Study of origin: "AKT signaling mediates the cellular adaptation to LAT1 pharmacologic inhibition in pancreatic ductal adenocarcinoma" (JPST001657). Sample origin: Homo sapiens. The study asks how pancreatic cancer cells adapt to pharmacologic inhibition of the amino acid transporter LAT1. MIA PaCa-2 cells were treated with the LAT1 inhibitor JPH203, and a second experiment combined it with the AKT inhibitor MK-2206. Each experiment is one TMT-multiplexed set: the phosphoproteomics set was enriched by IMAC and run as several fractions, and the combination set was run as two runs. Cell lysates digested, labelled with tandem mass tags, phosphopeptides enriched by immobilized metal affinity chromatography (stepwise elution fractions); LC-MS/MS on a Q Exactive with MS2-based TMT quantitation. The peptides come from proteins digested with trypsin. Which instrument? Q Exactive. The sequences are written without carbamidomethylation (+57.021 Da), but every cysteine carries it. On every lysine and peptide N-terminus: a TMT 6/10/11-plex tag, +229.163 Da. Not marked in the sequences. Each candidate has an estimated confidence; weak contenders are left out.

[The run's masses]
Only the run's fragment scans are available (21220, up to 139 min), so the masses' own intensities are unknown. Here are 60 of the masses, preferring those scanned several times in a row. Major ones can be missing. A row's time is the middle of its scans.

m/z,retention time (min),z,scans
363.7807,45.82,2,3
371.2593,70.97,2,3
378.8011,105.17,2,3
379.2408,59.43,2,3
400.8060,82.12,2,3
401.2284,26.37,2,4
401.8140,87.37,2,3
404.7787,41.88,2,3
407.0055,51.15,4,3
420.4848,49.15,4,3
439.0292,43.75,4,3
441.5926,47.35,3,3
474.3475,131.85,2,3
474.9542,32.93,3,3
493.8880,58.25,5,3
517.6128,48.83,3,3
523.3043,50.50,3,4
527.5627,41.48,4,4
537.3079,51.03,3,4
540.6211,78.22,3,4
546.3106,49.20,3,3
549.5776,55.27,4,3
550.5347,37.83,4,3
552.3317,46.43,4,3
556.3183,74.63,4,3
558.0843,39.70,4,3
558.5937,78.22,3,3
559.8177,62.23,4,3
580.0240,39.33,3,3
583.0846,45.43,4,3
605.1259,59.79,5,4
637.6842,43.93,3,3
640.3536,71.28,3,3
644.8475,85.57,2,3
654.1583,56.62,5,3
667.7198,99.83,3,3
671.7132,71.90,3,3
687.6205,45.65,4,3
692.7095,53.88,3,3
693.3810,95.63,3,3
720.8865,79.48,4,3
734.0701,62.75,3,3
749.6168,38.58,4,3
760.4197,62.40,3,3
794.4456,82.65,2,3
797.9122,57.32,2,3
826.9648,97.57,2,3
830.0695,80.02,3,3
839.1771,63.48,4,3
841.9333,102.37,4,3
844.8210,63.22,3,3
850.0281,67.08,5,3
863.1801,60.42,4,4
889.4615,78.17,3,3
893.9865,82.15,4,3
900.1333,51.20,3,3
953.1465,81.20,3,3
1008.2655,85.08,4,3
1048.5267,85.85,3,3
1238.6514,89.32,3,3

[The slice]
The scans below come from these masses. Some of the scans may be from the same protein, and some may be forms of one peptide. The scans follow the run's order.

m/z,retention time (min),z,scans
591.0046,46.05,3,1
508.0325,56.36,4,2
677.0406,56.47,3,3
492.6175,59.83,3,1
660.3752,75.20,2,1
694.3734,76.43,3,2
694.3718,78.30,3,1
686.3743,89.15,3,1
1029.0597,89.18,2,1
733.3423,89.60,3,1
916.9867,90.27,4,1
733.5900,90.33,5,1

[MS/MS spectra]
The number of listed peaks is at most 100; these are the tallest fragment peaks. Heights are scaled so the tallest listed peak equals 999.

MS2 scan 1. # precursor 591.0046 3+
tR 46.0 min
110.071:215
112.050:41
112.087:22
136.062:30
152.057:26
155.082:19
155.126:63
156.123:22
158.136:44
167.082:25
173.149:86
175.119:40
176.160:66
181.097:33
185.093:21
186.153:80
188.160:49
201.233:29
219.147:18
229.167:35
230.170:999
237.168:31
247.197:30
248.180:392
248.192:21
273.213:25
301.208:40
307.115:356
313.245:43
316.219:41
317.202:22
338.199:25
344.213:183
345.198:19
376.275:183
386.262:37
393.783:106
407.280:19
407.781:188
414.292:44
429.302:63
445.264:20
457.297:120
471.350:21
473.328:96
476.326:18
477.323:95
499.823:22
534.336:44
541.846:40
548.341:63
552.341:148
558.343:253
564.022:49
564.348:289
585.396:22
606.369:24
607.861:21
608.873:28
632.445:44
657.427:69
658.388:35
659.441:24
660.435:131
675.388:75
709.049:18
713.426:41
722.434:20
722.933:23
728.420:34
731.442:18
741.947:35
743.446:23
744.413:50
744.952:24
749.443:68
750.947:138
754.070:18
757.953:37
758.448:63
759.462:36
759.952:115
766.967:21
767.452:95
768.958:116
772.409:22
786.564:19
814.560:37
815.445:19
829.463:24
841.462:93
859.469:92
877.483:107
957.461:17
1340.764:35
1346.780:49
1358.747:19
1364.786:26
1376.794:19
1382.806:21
Peak identities: 376.275 y1 +K, 477.323 y2 +T, 606.369 y3 +E, 344.213 b1 +N, 457.297 b2 +L, 814.560 b3 +K, 407.781 b3^2+, 499.823 b5^2+ +PS, 675.388 y4-98, 338.199 y4-98^2+, 859.469 y6-98, 608.873 y7-98^2+, 534.336 b6-98^2+, 316.219 a1, 429.302 a2, 786.564 a3, 558.343 parent-98^3+, 230.170 whole tag
Top hit: NLKPSS[Phospho]ETK
Confidence in the match: secure
Source protein: WASH complex subunit 2A (WASHC2A, Q641Q2) (or a close relative)

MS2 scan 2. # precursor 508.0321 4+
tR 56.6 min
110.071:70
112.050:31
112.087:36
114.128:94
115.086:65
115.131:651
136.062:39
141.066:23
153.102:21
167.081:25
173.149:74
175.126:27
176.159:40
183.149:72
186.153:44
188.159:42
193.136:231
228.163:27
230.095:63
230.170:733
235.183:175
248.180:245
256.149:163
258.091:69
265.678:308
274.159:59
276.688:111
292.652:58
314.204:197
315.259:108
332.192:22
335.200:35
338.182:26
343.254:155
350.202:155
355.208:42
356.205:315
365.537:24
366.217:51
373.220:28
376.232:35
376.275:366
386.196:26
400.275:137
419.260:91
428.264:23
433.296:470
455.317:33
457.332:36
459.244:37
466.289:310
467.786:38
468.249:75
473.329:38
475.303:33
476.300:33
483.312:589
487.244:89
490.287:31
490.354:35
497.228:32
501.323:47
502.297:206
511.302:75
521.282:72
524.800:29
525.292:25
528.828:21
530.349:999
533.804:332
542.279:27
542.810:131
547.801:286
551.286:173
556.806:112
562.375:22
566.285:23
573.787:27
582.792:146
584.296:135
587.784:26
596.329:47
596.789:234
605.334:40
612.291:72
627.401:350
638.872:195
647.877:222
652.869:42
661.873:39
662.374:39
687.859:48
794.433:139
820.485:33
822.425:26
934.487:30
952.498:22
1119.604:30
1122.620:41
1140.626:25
Peak identities: 376.275 y1 +K, 433.296 y2 +G, 530.349 y3 +P, 265.678 y3^2+, 627.401 y4 +P, 314.204 y4^2+, 343.254 b1 +I, 400.275 b2 +G, 468.249 b6^2+, 596.789 b8^2+ +PC, 483.312 b3-98, 419.260 b6-98^2+, 459.244 b6-18^2+, 467.786 b7-98^2+, 547.801 b8-98^2+, 587.784 b8-18^2+, 596.329 b9-98^2+, 652.869 b10-98^2+, 315.259 a1, 355.208 internal PTR, 612.291 internal PTRPC, 112.087 imm(R-17), 230.170 whole tag
Top hit: IGT[Phospho]PTRPCPLPPGK
Confidence in the match: uncertain
Other contenders: IGTPT[Phospho]RPCPLPPGK - uncertain
Source protein: Epidermal growth factor receptor substrate 15 (EPS15, P42566)

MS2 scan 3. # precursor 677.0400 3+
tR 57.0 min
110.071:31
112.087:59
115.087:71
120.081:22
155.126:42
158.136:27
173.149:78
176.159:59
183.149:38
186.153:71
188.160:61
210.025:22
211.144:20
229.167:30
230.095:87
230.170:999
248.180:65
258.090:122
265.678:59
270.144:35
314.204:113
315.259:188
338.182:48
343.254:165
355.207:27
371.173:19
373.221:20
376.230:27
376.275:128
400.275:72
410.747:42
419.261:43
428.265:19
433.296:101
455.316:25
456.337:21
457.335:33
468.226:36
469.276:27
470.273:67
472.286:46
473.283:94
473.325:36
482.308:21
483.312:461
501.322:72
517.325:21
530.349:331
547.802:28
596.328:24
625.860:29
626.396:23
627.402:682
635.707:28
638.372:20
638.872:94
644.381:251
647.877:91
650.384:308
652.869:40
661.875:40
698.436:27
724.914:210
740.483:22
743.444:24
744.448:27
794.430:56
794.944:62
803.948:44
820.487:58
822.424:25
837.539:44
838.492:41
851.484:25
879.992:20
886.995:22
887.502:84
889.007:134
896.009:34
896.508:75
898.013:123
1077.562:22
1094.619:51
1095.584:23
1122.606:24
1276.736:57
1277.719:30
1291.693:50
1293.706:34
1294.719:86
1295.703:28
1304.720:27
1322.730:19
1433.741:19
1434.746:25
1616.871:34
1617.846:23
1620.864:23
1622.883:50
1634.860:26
Peak identities: 376.275 y1 +K, 433.296 y2 +G, 530.349 y3 +P, 265.678 y3^2+, 627.402 y4 +P, 314.204 y4^2+, 740.483 y5 +L, 837.539 y6 +P, 1094.619 y8 +PC, 625.860 y9^2+ +R, 724.914 y11^2+ +PT, 343.254 b1 +I, 400.275 b2 +G, 794.944 y13-98^2+, 483.312 b3-98, 419.261 b6-98^2+, 547.802 b8-98^2+, 596.328 b9-98^2+, 1304.720 b10-98, 652.869 b10-98^2+, 315.259 a1, 644.381 parent-98^3+, 183.149 internal PL-28, 211.144 internal PL, 230.095 internal PC-28, 258.090 internal PC, 355.207 internal PTR, 371.173 internal CPL, 468.226 internal PCPL, 112.087 imm(R-17), 230.170 whole tag
Top hit: IGT[Phospho]PTRPCPLPPGK
Confidence in the match: probable
Source protein: Epidermal growth factor receptor substrate 15 (EPS15, P42566)

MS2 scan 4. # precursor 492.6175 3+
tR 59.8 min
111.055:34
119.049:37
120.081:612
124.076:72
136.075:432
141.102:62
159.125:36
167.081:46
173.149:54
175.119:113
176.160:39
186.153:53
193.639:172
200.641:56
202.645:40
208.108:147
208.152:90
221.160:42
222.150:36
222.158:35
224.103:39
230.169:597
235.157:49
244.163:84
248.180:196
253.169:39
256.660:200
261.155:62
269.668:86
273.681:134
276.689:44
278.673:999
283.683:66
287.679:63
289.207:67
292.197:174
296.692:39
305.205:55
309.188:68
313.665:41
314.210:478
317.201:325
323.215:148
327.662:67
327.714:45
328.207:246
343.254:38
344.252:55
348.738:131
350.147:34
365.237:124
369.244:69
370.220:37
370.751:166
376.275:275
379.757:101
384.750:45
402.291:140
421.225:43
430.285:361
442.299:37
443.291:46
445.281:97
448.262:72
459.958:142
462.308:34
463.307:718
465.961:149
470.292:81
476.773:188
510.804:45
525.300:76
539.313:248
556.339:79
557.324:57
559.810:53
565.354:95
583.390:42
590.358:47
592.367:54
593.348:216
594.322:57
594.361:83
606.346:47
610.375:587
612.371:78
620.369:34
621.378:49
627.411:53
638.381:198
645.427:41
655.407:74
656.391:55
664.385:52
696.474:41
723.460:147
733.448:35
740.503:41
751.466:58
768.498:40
Peak identities: 376.275 y1 +K, 463.307 y2 +S, 610.375 y3 +F, 723.460 y4 +L, 193.639 b1^2+ +R, 244.163 b2^2+ +T, 327.662 b3^2+ +S[Phospho], 592.367 y3-18, 593.348 y3-17, 470.292 b2-17, 235.157 b2-18^2+, 556.339 b3-98, 278.673 b3-98^2+, 655.407 b4-98, 328.207 b4-98^2+, 768.498 b5-98, 384.750 b5-98^2+, 459.958 parent-98^3+, 120.081 imm(F), 230.169 whole tag
Top hit: RTS[Phospho]VLFSK
Confidence in the match: probable
Other contenders: RT[Phospho]SVLFSK - outside chance
Source protein: Peregrin (BRPF1, P55201)

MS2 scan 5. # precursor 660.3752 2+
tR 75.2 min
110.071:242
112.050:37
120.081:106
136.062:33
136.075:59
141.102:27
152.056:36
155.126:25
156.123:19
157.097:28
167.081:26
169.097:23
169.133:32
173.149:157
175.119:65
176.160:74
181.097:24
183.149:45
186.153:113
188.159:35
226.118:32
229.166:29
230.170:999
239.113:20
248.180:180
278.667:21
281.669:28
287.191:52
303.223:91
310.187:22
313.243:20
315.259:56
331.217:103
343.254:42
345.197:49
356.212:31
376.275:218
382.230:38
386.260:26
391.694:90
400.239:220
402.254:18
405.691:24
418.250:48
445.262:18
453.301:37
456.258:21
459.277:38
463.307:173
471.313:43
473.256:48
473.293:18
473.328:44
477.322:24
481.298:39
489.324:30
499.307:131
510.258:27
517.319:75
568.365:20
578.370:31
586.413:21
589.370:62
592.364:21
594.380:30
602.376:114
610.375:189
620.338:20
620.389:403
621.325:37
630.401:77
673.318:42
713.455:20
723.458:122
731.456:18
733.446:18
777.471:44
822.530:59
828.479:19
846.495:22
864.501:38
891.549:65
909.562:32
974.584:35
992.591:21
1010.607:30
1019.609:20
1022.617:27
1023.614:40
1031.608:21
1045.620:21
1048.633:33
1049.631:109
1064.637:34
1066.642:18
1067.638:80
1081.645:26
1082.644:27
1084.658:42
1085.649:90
Relative to scan 4, the neutral mass is about 156.09 Da lighter. Recurring here: that scan's y1, y2, y3 and y4.
Peak identities: 376.275 y1 +K, 463.307 y2 +S, 610.375 y3 +F, 723.458 y4 +L, 822.530 y5 +V, 331.217 b1 +T, 592.364 y3-18, 891.549 y6-98, 400.239 b2-98, 499.307 b3-98, 846.495 b6-98, 303.223 a1, 120.081 imm(F), 230.170 whole tag
Top hit: TS[Phospho]VLFSK
Confidence in the match: probable
Source protein: Peregrin (BRPF1, P55201)

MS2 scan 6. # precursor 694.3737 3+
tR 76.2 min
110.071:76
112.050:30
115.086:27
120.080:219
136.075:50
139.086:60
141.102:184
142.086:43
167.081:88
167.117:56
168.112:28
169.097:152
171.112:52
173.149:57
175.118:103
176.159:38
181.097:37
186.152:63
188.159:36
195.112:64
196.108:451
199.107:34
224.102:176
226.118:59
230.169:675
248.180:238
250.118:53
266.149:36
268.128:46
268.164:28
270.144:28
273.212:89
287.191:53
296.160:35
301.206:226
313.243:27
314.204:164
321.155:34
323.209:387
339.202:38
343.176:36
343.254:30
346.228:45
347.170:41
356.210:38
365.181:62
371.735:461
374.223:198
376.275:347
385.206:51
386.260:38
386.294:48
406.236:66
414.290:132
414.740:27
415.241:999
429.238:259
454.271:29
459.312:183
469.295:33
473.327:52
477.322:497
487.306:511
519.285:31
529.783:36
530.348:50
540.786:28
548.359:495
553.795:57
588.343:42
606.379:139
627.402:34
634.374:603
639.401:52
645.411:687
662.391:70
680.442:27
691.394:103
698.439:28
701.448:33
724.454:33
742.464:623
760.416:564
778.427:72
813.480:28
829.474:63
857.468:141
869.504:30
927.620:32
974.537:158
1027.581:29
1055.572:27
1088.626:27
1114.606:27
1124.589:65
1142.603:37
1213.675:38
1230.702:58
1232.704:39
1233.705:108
Peak identities: 376.275 y1 +K, 477.322 y2 +T, 548.359 y3 +A, 645.411 y4 +P, 323.209 y4^2+, 742.464 y5 +P, 371.735 y5^2+, 287.191 b1 +G, 374.223 b2 +S, 487.306 b3 +L, 634.374 b4 +F, 691.394 b5 +G, 530.348 y3-18, 627.402 y4-18, 314.204 y4-18^2+, 724.454 y5-18, 356.210 b2-18, 469.295 b3-18, 760.416 b6-98, 857.468 b7-98, 1055.572 b9-98, 1142.603 b10-98, 346.228 a2, 459.312 a3, 606.379 a4, 141.102 internal PA-28, 167.117 internal PP-28, 169.097 internal PA, 171.112 internal PT-28, 181.097 internal PT-18, 195.112 internal PP, 199.107 internal PT, 266.149 internal PPA, 270.144 internal PAT, 296.160 internal PPT, 385.206 internal PTSV, 120.080 imm(F), 230.169 whole tag
Top hit: GSLFGS[Phospho]PPTSVPPATK
Confidence in the match: probable
Source protein: WASH complex subunit 2A (WASHC2A, Q641Q2) (or a close relative)

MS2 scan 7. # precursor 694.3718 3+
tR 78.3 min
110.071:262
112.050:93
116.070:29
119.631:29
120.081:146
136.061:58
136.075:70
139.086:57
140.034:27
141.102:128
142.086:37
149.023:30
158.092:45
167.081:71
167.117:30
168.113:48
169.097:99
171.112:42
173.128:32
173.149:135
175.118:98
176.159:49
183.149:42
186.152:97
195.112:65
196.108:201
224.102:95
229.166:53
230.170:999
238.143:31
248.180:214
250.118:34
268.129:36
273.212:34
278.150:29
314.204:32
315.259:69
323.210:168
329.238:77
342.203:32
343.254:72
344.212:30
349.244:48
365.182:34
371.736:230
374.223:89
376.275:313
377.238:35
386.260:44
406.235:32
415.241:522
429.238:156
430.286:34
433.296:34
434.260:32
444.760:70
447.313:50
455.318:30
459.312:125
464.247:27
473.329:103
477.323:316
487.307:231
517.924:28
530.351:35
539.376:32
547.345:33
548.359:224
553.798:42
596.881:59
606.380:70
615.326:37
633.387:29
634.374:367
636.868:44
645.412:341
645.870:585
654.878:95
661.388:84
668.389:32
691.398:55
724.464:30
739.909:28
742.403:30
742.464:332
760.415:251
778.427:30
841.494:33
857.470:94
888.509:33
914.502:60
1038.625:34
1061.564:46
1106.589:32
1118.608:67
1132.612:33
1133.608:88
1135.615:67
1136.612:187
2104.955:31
The same precursor as scan 6, but 2 min later. Recurring here: that scan's b5, y1, y2, y3, y4, y4^2+, y5 and y5^2+.
Peak identities: 376.275 y1 +K, 477.323 y2 +T, 548.359 y3 +A, 645.412 y4 +P, 323.210 y4^2+, 742.464 y5 +P, 371.736 y5^2+, 374.223 b2 +GS, 487.307 b3 +L, 634.374 b4 +F, 691.398 b5 +G, 530.351 y3-18, 314.204 y4-18^2+, 760.415 b6-98, 857.470 b7-98, 459.312 a3, 606.380 a4, 120.081 imm(F), 230.170 whole tag
Top hit: GSLFGS[Phospho]PPTSVPPATK
Confidence in the match: probable
Other contenders: GSLFGSPPTS[Phospho]VPPATK - outside chance; GSLFGSPPT[Phospho]SVPPATK - outside chance
Source protein: WASH complex subunit 2A (WASHC2A, Q641Q2) (or a close relative)

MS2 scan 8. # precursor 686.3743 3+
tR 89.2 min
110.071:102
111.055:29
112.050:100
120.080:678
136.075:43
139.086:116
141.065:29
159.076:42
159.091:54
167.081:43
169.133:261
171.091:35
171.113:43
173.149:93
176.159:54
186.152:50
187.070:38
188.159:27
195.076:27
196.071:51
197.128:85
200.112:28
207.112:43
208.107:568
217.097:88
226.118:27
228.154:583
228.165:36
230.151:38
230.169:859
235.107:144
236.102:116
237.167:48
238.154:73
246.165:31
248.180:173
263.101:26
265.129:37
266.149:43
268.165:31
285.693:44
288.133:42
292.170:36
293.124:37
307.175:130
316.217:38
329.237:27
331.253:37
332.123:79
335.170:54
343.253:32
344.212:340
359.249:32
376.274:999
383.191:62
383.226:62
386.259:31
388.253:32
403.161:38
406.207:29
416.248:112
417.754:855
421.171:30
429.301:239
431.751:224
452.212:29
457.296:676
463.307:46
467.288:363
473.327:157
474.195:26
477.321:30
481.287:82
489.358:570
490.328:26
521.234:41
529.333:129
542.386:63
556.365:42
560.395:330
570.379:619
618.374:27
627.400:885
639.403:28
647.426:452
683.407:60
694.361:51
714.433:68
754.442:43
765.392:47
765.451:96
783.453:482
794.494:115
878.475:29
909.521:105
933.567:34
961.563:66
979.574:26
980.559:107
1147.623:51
Peak identities: 376.274 y1 +K, 489.358 y2 +I, 560.395 y3 +A, 647.426 y4 +S, 794.494 y5 +F, 909.521 y6 +D, 980.559 y7 +A, 344.212 b1 +N, 457.296 b2 +I, 570.379 b3 +I, 627.400 b4 +G, 714.433 b5 +S, 359.249 y1-17, 783.453 b6-98, 979.574 b8-98, 316.217 a1, 429.301 a2, 542.386 a3, 141.065 internal SA-18, 159.076 internal SA, 169.133 internal PV-28, 171.113 internal IG, 187.070 internal AD, 197.128 internal PV, 207.112 internal FS-28, 217.097 internal FS-18, 235.107 internal FS, 263.101 internal DF, 268.165 internal PVA, 383.191 internal PVAD, 421.171 internal ADFS, 120.080 imm(F), 230.169 whole tag
Top hit: NIIGSS[Phospho]PVADFSAIK
Confidence in the match: secure
Source protein: Epidermal growth factor receptor substrate 15 (EPS15, P42566)

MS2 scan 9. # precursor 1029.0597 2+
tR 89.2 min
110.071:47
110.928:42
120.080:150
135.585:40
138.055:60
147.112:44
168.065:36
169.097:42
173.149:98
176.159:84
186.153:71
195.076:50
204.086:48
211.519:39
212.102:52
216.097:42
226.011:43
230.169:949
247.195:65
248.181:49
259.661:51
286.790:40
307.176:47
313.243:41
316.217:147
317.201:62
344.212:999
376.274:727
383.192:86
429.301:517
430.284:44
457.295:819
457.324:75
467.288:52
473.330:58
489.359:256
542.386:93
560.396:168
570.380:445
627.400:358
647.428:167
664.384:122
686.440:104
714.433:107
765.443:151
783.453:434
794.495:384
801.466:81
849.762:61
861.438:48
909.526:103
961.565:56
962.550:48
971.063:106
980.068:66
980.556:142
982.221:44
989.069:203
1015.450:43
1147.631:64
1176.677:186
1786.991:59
Same neutral mass as scan 8, at another charge and at about the same time. Shared peaks include scan 8's b5, y1, y2, y3, y4, y5, y6 and y7.
Peak identities: 376.274 y1 +K, 489.359 y2 +I, 560.396 y3 +A, 647.428 y4 +S, 794.495 y5 +F, 909.526 y6 +D, 980.556 y7 +A, 1176.677 y9 +PV, 344.212 b1 +N, 457.295 b2 +I, 570.380 b3 +I, 627.400 b4 +G, 714.433 b5 +S, 962.550 y7-18, 783.453 b6-98, 316.217 a1, 429.301 a2, 542.386 a3, 686.440 a5, 980.068 parent-98^2+, 383.192 internal PVAD, 120.080 imm(F), 230.169 whole tag
Top hit: NIIGSS[Phospho]PVADFSAIK
Confidence in the match: secure
Source protein: Epidermal growth factor receptor substrate 15 (EPS15, P42566)

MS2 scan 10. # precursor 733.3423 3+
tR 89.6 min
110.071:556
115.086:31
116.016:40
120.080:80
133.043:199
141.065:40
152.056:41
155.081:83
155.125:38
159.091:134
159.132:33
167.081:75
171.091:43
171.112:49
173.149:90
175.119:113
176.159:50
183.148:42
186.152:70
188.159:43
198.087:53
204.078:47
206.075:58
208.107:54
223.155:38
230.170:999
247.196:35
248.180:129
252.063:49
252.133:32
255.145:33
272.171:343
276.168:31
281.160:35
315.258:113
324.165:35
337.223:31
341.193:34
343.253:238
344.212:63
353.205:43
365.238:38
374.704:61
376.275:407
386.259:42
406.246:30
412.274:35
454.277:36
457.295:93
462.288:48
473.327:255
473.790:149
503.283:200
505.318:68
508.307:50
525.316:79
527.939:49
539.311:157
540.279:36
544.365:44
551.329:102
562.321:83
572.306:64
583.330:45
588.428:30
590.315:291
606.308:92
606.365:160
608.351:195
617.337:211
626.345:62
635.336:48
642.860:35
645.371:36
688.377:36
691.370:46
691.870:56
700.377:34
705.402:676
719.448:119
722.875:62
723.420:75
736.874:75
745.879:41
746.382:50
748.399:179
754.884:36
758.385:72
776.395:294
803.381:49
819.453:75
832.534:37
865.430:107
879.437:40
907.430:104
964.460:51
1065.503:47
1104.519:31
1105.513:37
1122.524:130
Peak identities: 175.119 y1 +R, 272.171 y2 +P, 803.381 y7, 343.253 b1 +I, 503.283 b2 +C, 590.315 b3 +S, 776.395 b4 +W, 907.430 b5 +M, 964.460 b6 +G, 1065.503 b7 +T, 1122.524 b8 +G, 255.145 y2-17, 341.193 y3-98, 454.277 y4-98, 551.329 y5-98, 276.168 y5-98^2+, 608.351 y6-98, 705.402 y7-98, 353.205 y7-98^2+, 865.430 y8-98, 572.306 b3-18, 758.385 b4-18, 1104.519 b8-18, 315.258 a1, 562.321 a3, 748.399 a4, 879.437 a5, 252.133 internal PGP, 133.043 imm(C(cam)), 159.091 imm(W), 230.170 whole tag, 1105.513 b8-18 iso1
Top hit: ICSWMGTGLCPGPLS[Phospho]PR
Confidence in the match: secure
Source protein: ATPase family AAA domain-containing protein 3B (ATAD3B, Q5T9A4)

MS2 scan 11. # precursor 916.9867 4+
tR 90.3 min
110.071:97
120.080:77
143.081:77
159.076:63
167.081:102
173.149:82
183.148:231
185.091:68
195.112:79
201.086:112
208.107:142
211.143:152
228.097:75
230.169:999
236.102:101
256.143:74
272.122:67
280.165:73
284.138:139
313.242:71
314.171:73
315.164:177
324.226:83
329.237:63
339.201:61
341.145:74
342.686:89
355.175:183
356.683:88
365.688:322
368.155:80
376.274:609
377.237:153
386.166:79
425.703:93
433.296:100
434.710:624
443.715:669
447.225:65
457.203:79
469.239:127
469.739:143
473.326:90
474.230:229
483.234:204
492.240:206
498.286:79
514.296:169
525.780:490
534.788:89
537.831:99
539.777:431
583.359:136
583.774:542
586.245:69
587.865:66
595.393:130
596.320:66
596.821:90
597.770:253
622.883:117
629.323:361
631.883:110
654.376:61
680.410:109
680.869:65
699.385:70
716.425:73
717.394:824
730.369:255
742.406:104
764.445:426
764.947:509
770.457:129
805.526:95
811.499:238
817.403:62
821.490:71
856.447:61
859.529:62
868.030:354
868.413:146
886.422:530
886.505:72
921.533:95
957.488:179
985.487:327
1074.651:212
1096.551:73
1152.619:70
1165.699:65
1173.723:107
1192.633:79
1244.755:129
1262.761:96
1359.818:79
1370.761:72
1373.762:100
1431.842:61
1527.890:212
Peak identities: 376.274 y1 +K, 717.394 y4 +PED, 1074.651 y5 +K, 537.831 y5^2+, 1173.723 y6 +V, 1244.755 y7 +A, 622.883 y7^2+, 1527.890 y9 +PW, 764.445 y9^2+, 377.237 b1 +F, 514.296 b2 +H, 629.323 b3 +D, 315.164 b3^2+, 730.369 b4 +T, 365.688 b4^2+, 817.403 b5 +S, 597.770 b8^2+ +S[Phospho]PL, 699.385 y4-18, 356.683 b4-18^2+, 886.422 b6-98, 443.715 b6-98^2+, 492.240 b7-98^2+, 272.122 internal AAE, 314.171 internal AEL, 324.226 internal PLL, 355.175 internal PWA, 811.499 internal PWAVK, 110.071 imm(H), 120.080 imm(F), 230.169 whole tag, 764.947 y9^2+ iso1
Top hit: FHDTSS[Phospho]PLLISGTSAAELPWAVKPEDK with an M+1 precursor
Confidence in the match: probable
Source protein: Epidermal growth factor receptor substrate 15 (EPS15, P42566)

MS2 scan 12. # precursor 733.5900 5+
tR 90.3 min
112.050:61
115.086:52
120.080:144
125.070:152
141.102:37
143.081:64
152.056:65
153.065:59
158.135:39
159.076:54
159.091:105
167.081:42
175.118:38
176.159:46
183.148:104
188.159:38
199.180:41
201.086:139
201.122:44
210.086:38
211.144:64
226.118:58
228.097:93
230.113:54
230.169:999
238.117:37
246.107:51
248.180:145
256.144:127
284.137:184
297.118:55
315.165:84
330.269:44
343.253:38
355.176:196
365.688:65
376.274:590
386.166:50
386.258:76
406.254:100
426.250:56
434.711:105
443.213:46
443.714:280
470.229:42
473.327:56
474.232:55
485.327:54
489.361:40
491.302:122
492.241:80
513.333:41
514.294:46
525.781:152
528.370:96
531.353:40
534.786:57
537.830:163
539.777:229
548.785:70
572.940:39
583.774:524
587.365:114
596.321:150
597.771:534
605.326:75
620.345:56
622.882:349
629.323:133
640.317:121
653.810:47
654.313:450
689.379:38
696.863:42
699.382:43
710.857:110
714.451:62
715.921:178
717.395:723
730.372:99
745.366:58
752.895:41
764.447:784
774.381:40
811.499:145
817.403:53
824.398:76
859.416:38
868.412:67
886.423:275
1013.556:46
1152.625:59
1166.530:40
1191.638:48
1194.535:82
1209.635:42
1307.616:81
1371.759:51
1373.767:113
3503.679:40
Peak identities: 376.274 y1 +K, 491.302 y2 +D, 620.345 y3 +E, 717.395 y4 +P, 537.830 y5^2+ +K, 587.365 y6^2+ +V, 622.882 y7^2+ +A, 715.921 y8^2+ +W, 764.447 y9^2+ +P, 514.294 b2 +FH, 629.323 b3 +D, 315.165 b3^2+, 730.372 b4 +T, 365.688 b4^2+, 817.403 b5 +S, 1194.535 b8 +S[Phospho]PL, 597.771 b8^2+, 1307.616 b9 +L, 654.313 b9^2+, 710.857 b10^2+ +I, 699.382 y4-18, 886.423 b6-98, 443.714 b6-98^2+, 492.241 b7-98^2+, 548.785 b8-98^2+, 1209.635 b9-98, 605.326 b9-98^2+, 745.366 b11-18^2+, 824.398 b13-18^2+, 115.086 internal AA-28, 143.081 internal AA, 159.076 internal GT, 183.148 internal PL-28, 201.086 internal AE, 201.122 internal IS, 211.144 internal PL, 228.097 internal SGT-18, 230.113 internal SAA, 246.107 internal SGT, 256.144 internal PW-28, 284.137 internal PW, 355.176 internal PWA, 528.370 internal AVK, 714.451 internal WAVK, 811.499 internal PWAVK, 120.080 imm(F), 159.091 imm(W), 230.169 whole tag
Top hit: FHDTSS[Phospho]PLLISGTSAAELPWAVKPEDK
Confidence in the match: probable
Source protein: Epidermal growth factor receptor substrate 15 (EPS15, P42566)

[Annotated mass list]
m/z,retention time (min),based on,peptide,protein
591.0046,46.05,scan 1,NLKPSS[Phospho]ETK,WASHC2A (or a close relative)
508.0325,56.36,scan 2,IGT[Phospho]PTRPCPLPPGK (site uncertain),EPS15
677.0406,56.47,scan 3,IGT[Phospho]PTRPCPLPPGK,EPS15
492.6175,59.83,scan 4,RTS[Phospho]VLFSK (site uncertain),BRPF1
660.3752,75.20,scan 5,TS[Phospho]VLFSK,BRPF1
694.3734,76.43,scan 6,GSLFGS[Phospho]PPTSVPPATK,WASHC2A (or a close relative)
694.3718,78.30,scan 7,GSLFGS[Phospho]PPTSVPPATK (site uncertain),WASHC2A (or a close relative)
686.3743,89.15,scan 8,NIIGSS[Phospho]PVADFSAIK,EPS15
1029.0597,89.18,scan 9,NIIGSS[Phospho]PVADFSAIK,EPS15
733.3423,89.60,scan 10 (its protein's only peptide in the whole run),ICSWMGTGLCPGPLS[Phospho]PR,ATAD3B (rests on one peptide)
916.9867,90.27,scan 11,FHDTSS[Phospho]PLLISGTSAAELPWAVKPEDK with an M+1 precursor,EPS15
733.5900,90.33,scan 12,FHDTSS[Phospho]PLLISGTSAAELPWAVKPEDK,EPS15

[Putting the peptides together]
- Scans 1, 6 and 7: 2 peptides of WASH complex subunit 2A (WASHC2A, Q641Q2). These scans cover residues 524-532 and 699-714 of its 1341 residues. Each could also come from a close relative.
- Scans 2, 3, 8, 9, 11 and 12: 3 peptides of Epidermal growth factor receptor substrate 15 (EPS15, P42566). These scans cover residues 103-129, 319-333 and 775-788 of its 896 residues.
- Scans 4 and 5: 2 peptides of Peregrin (BRPF1, P55201). These scans cover residues 889-896 of its 1214 residues.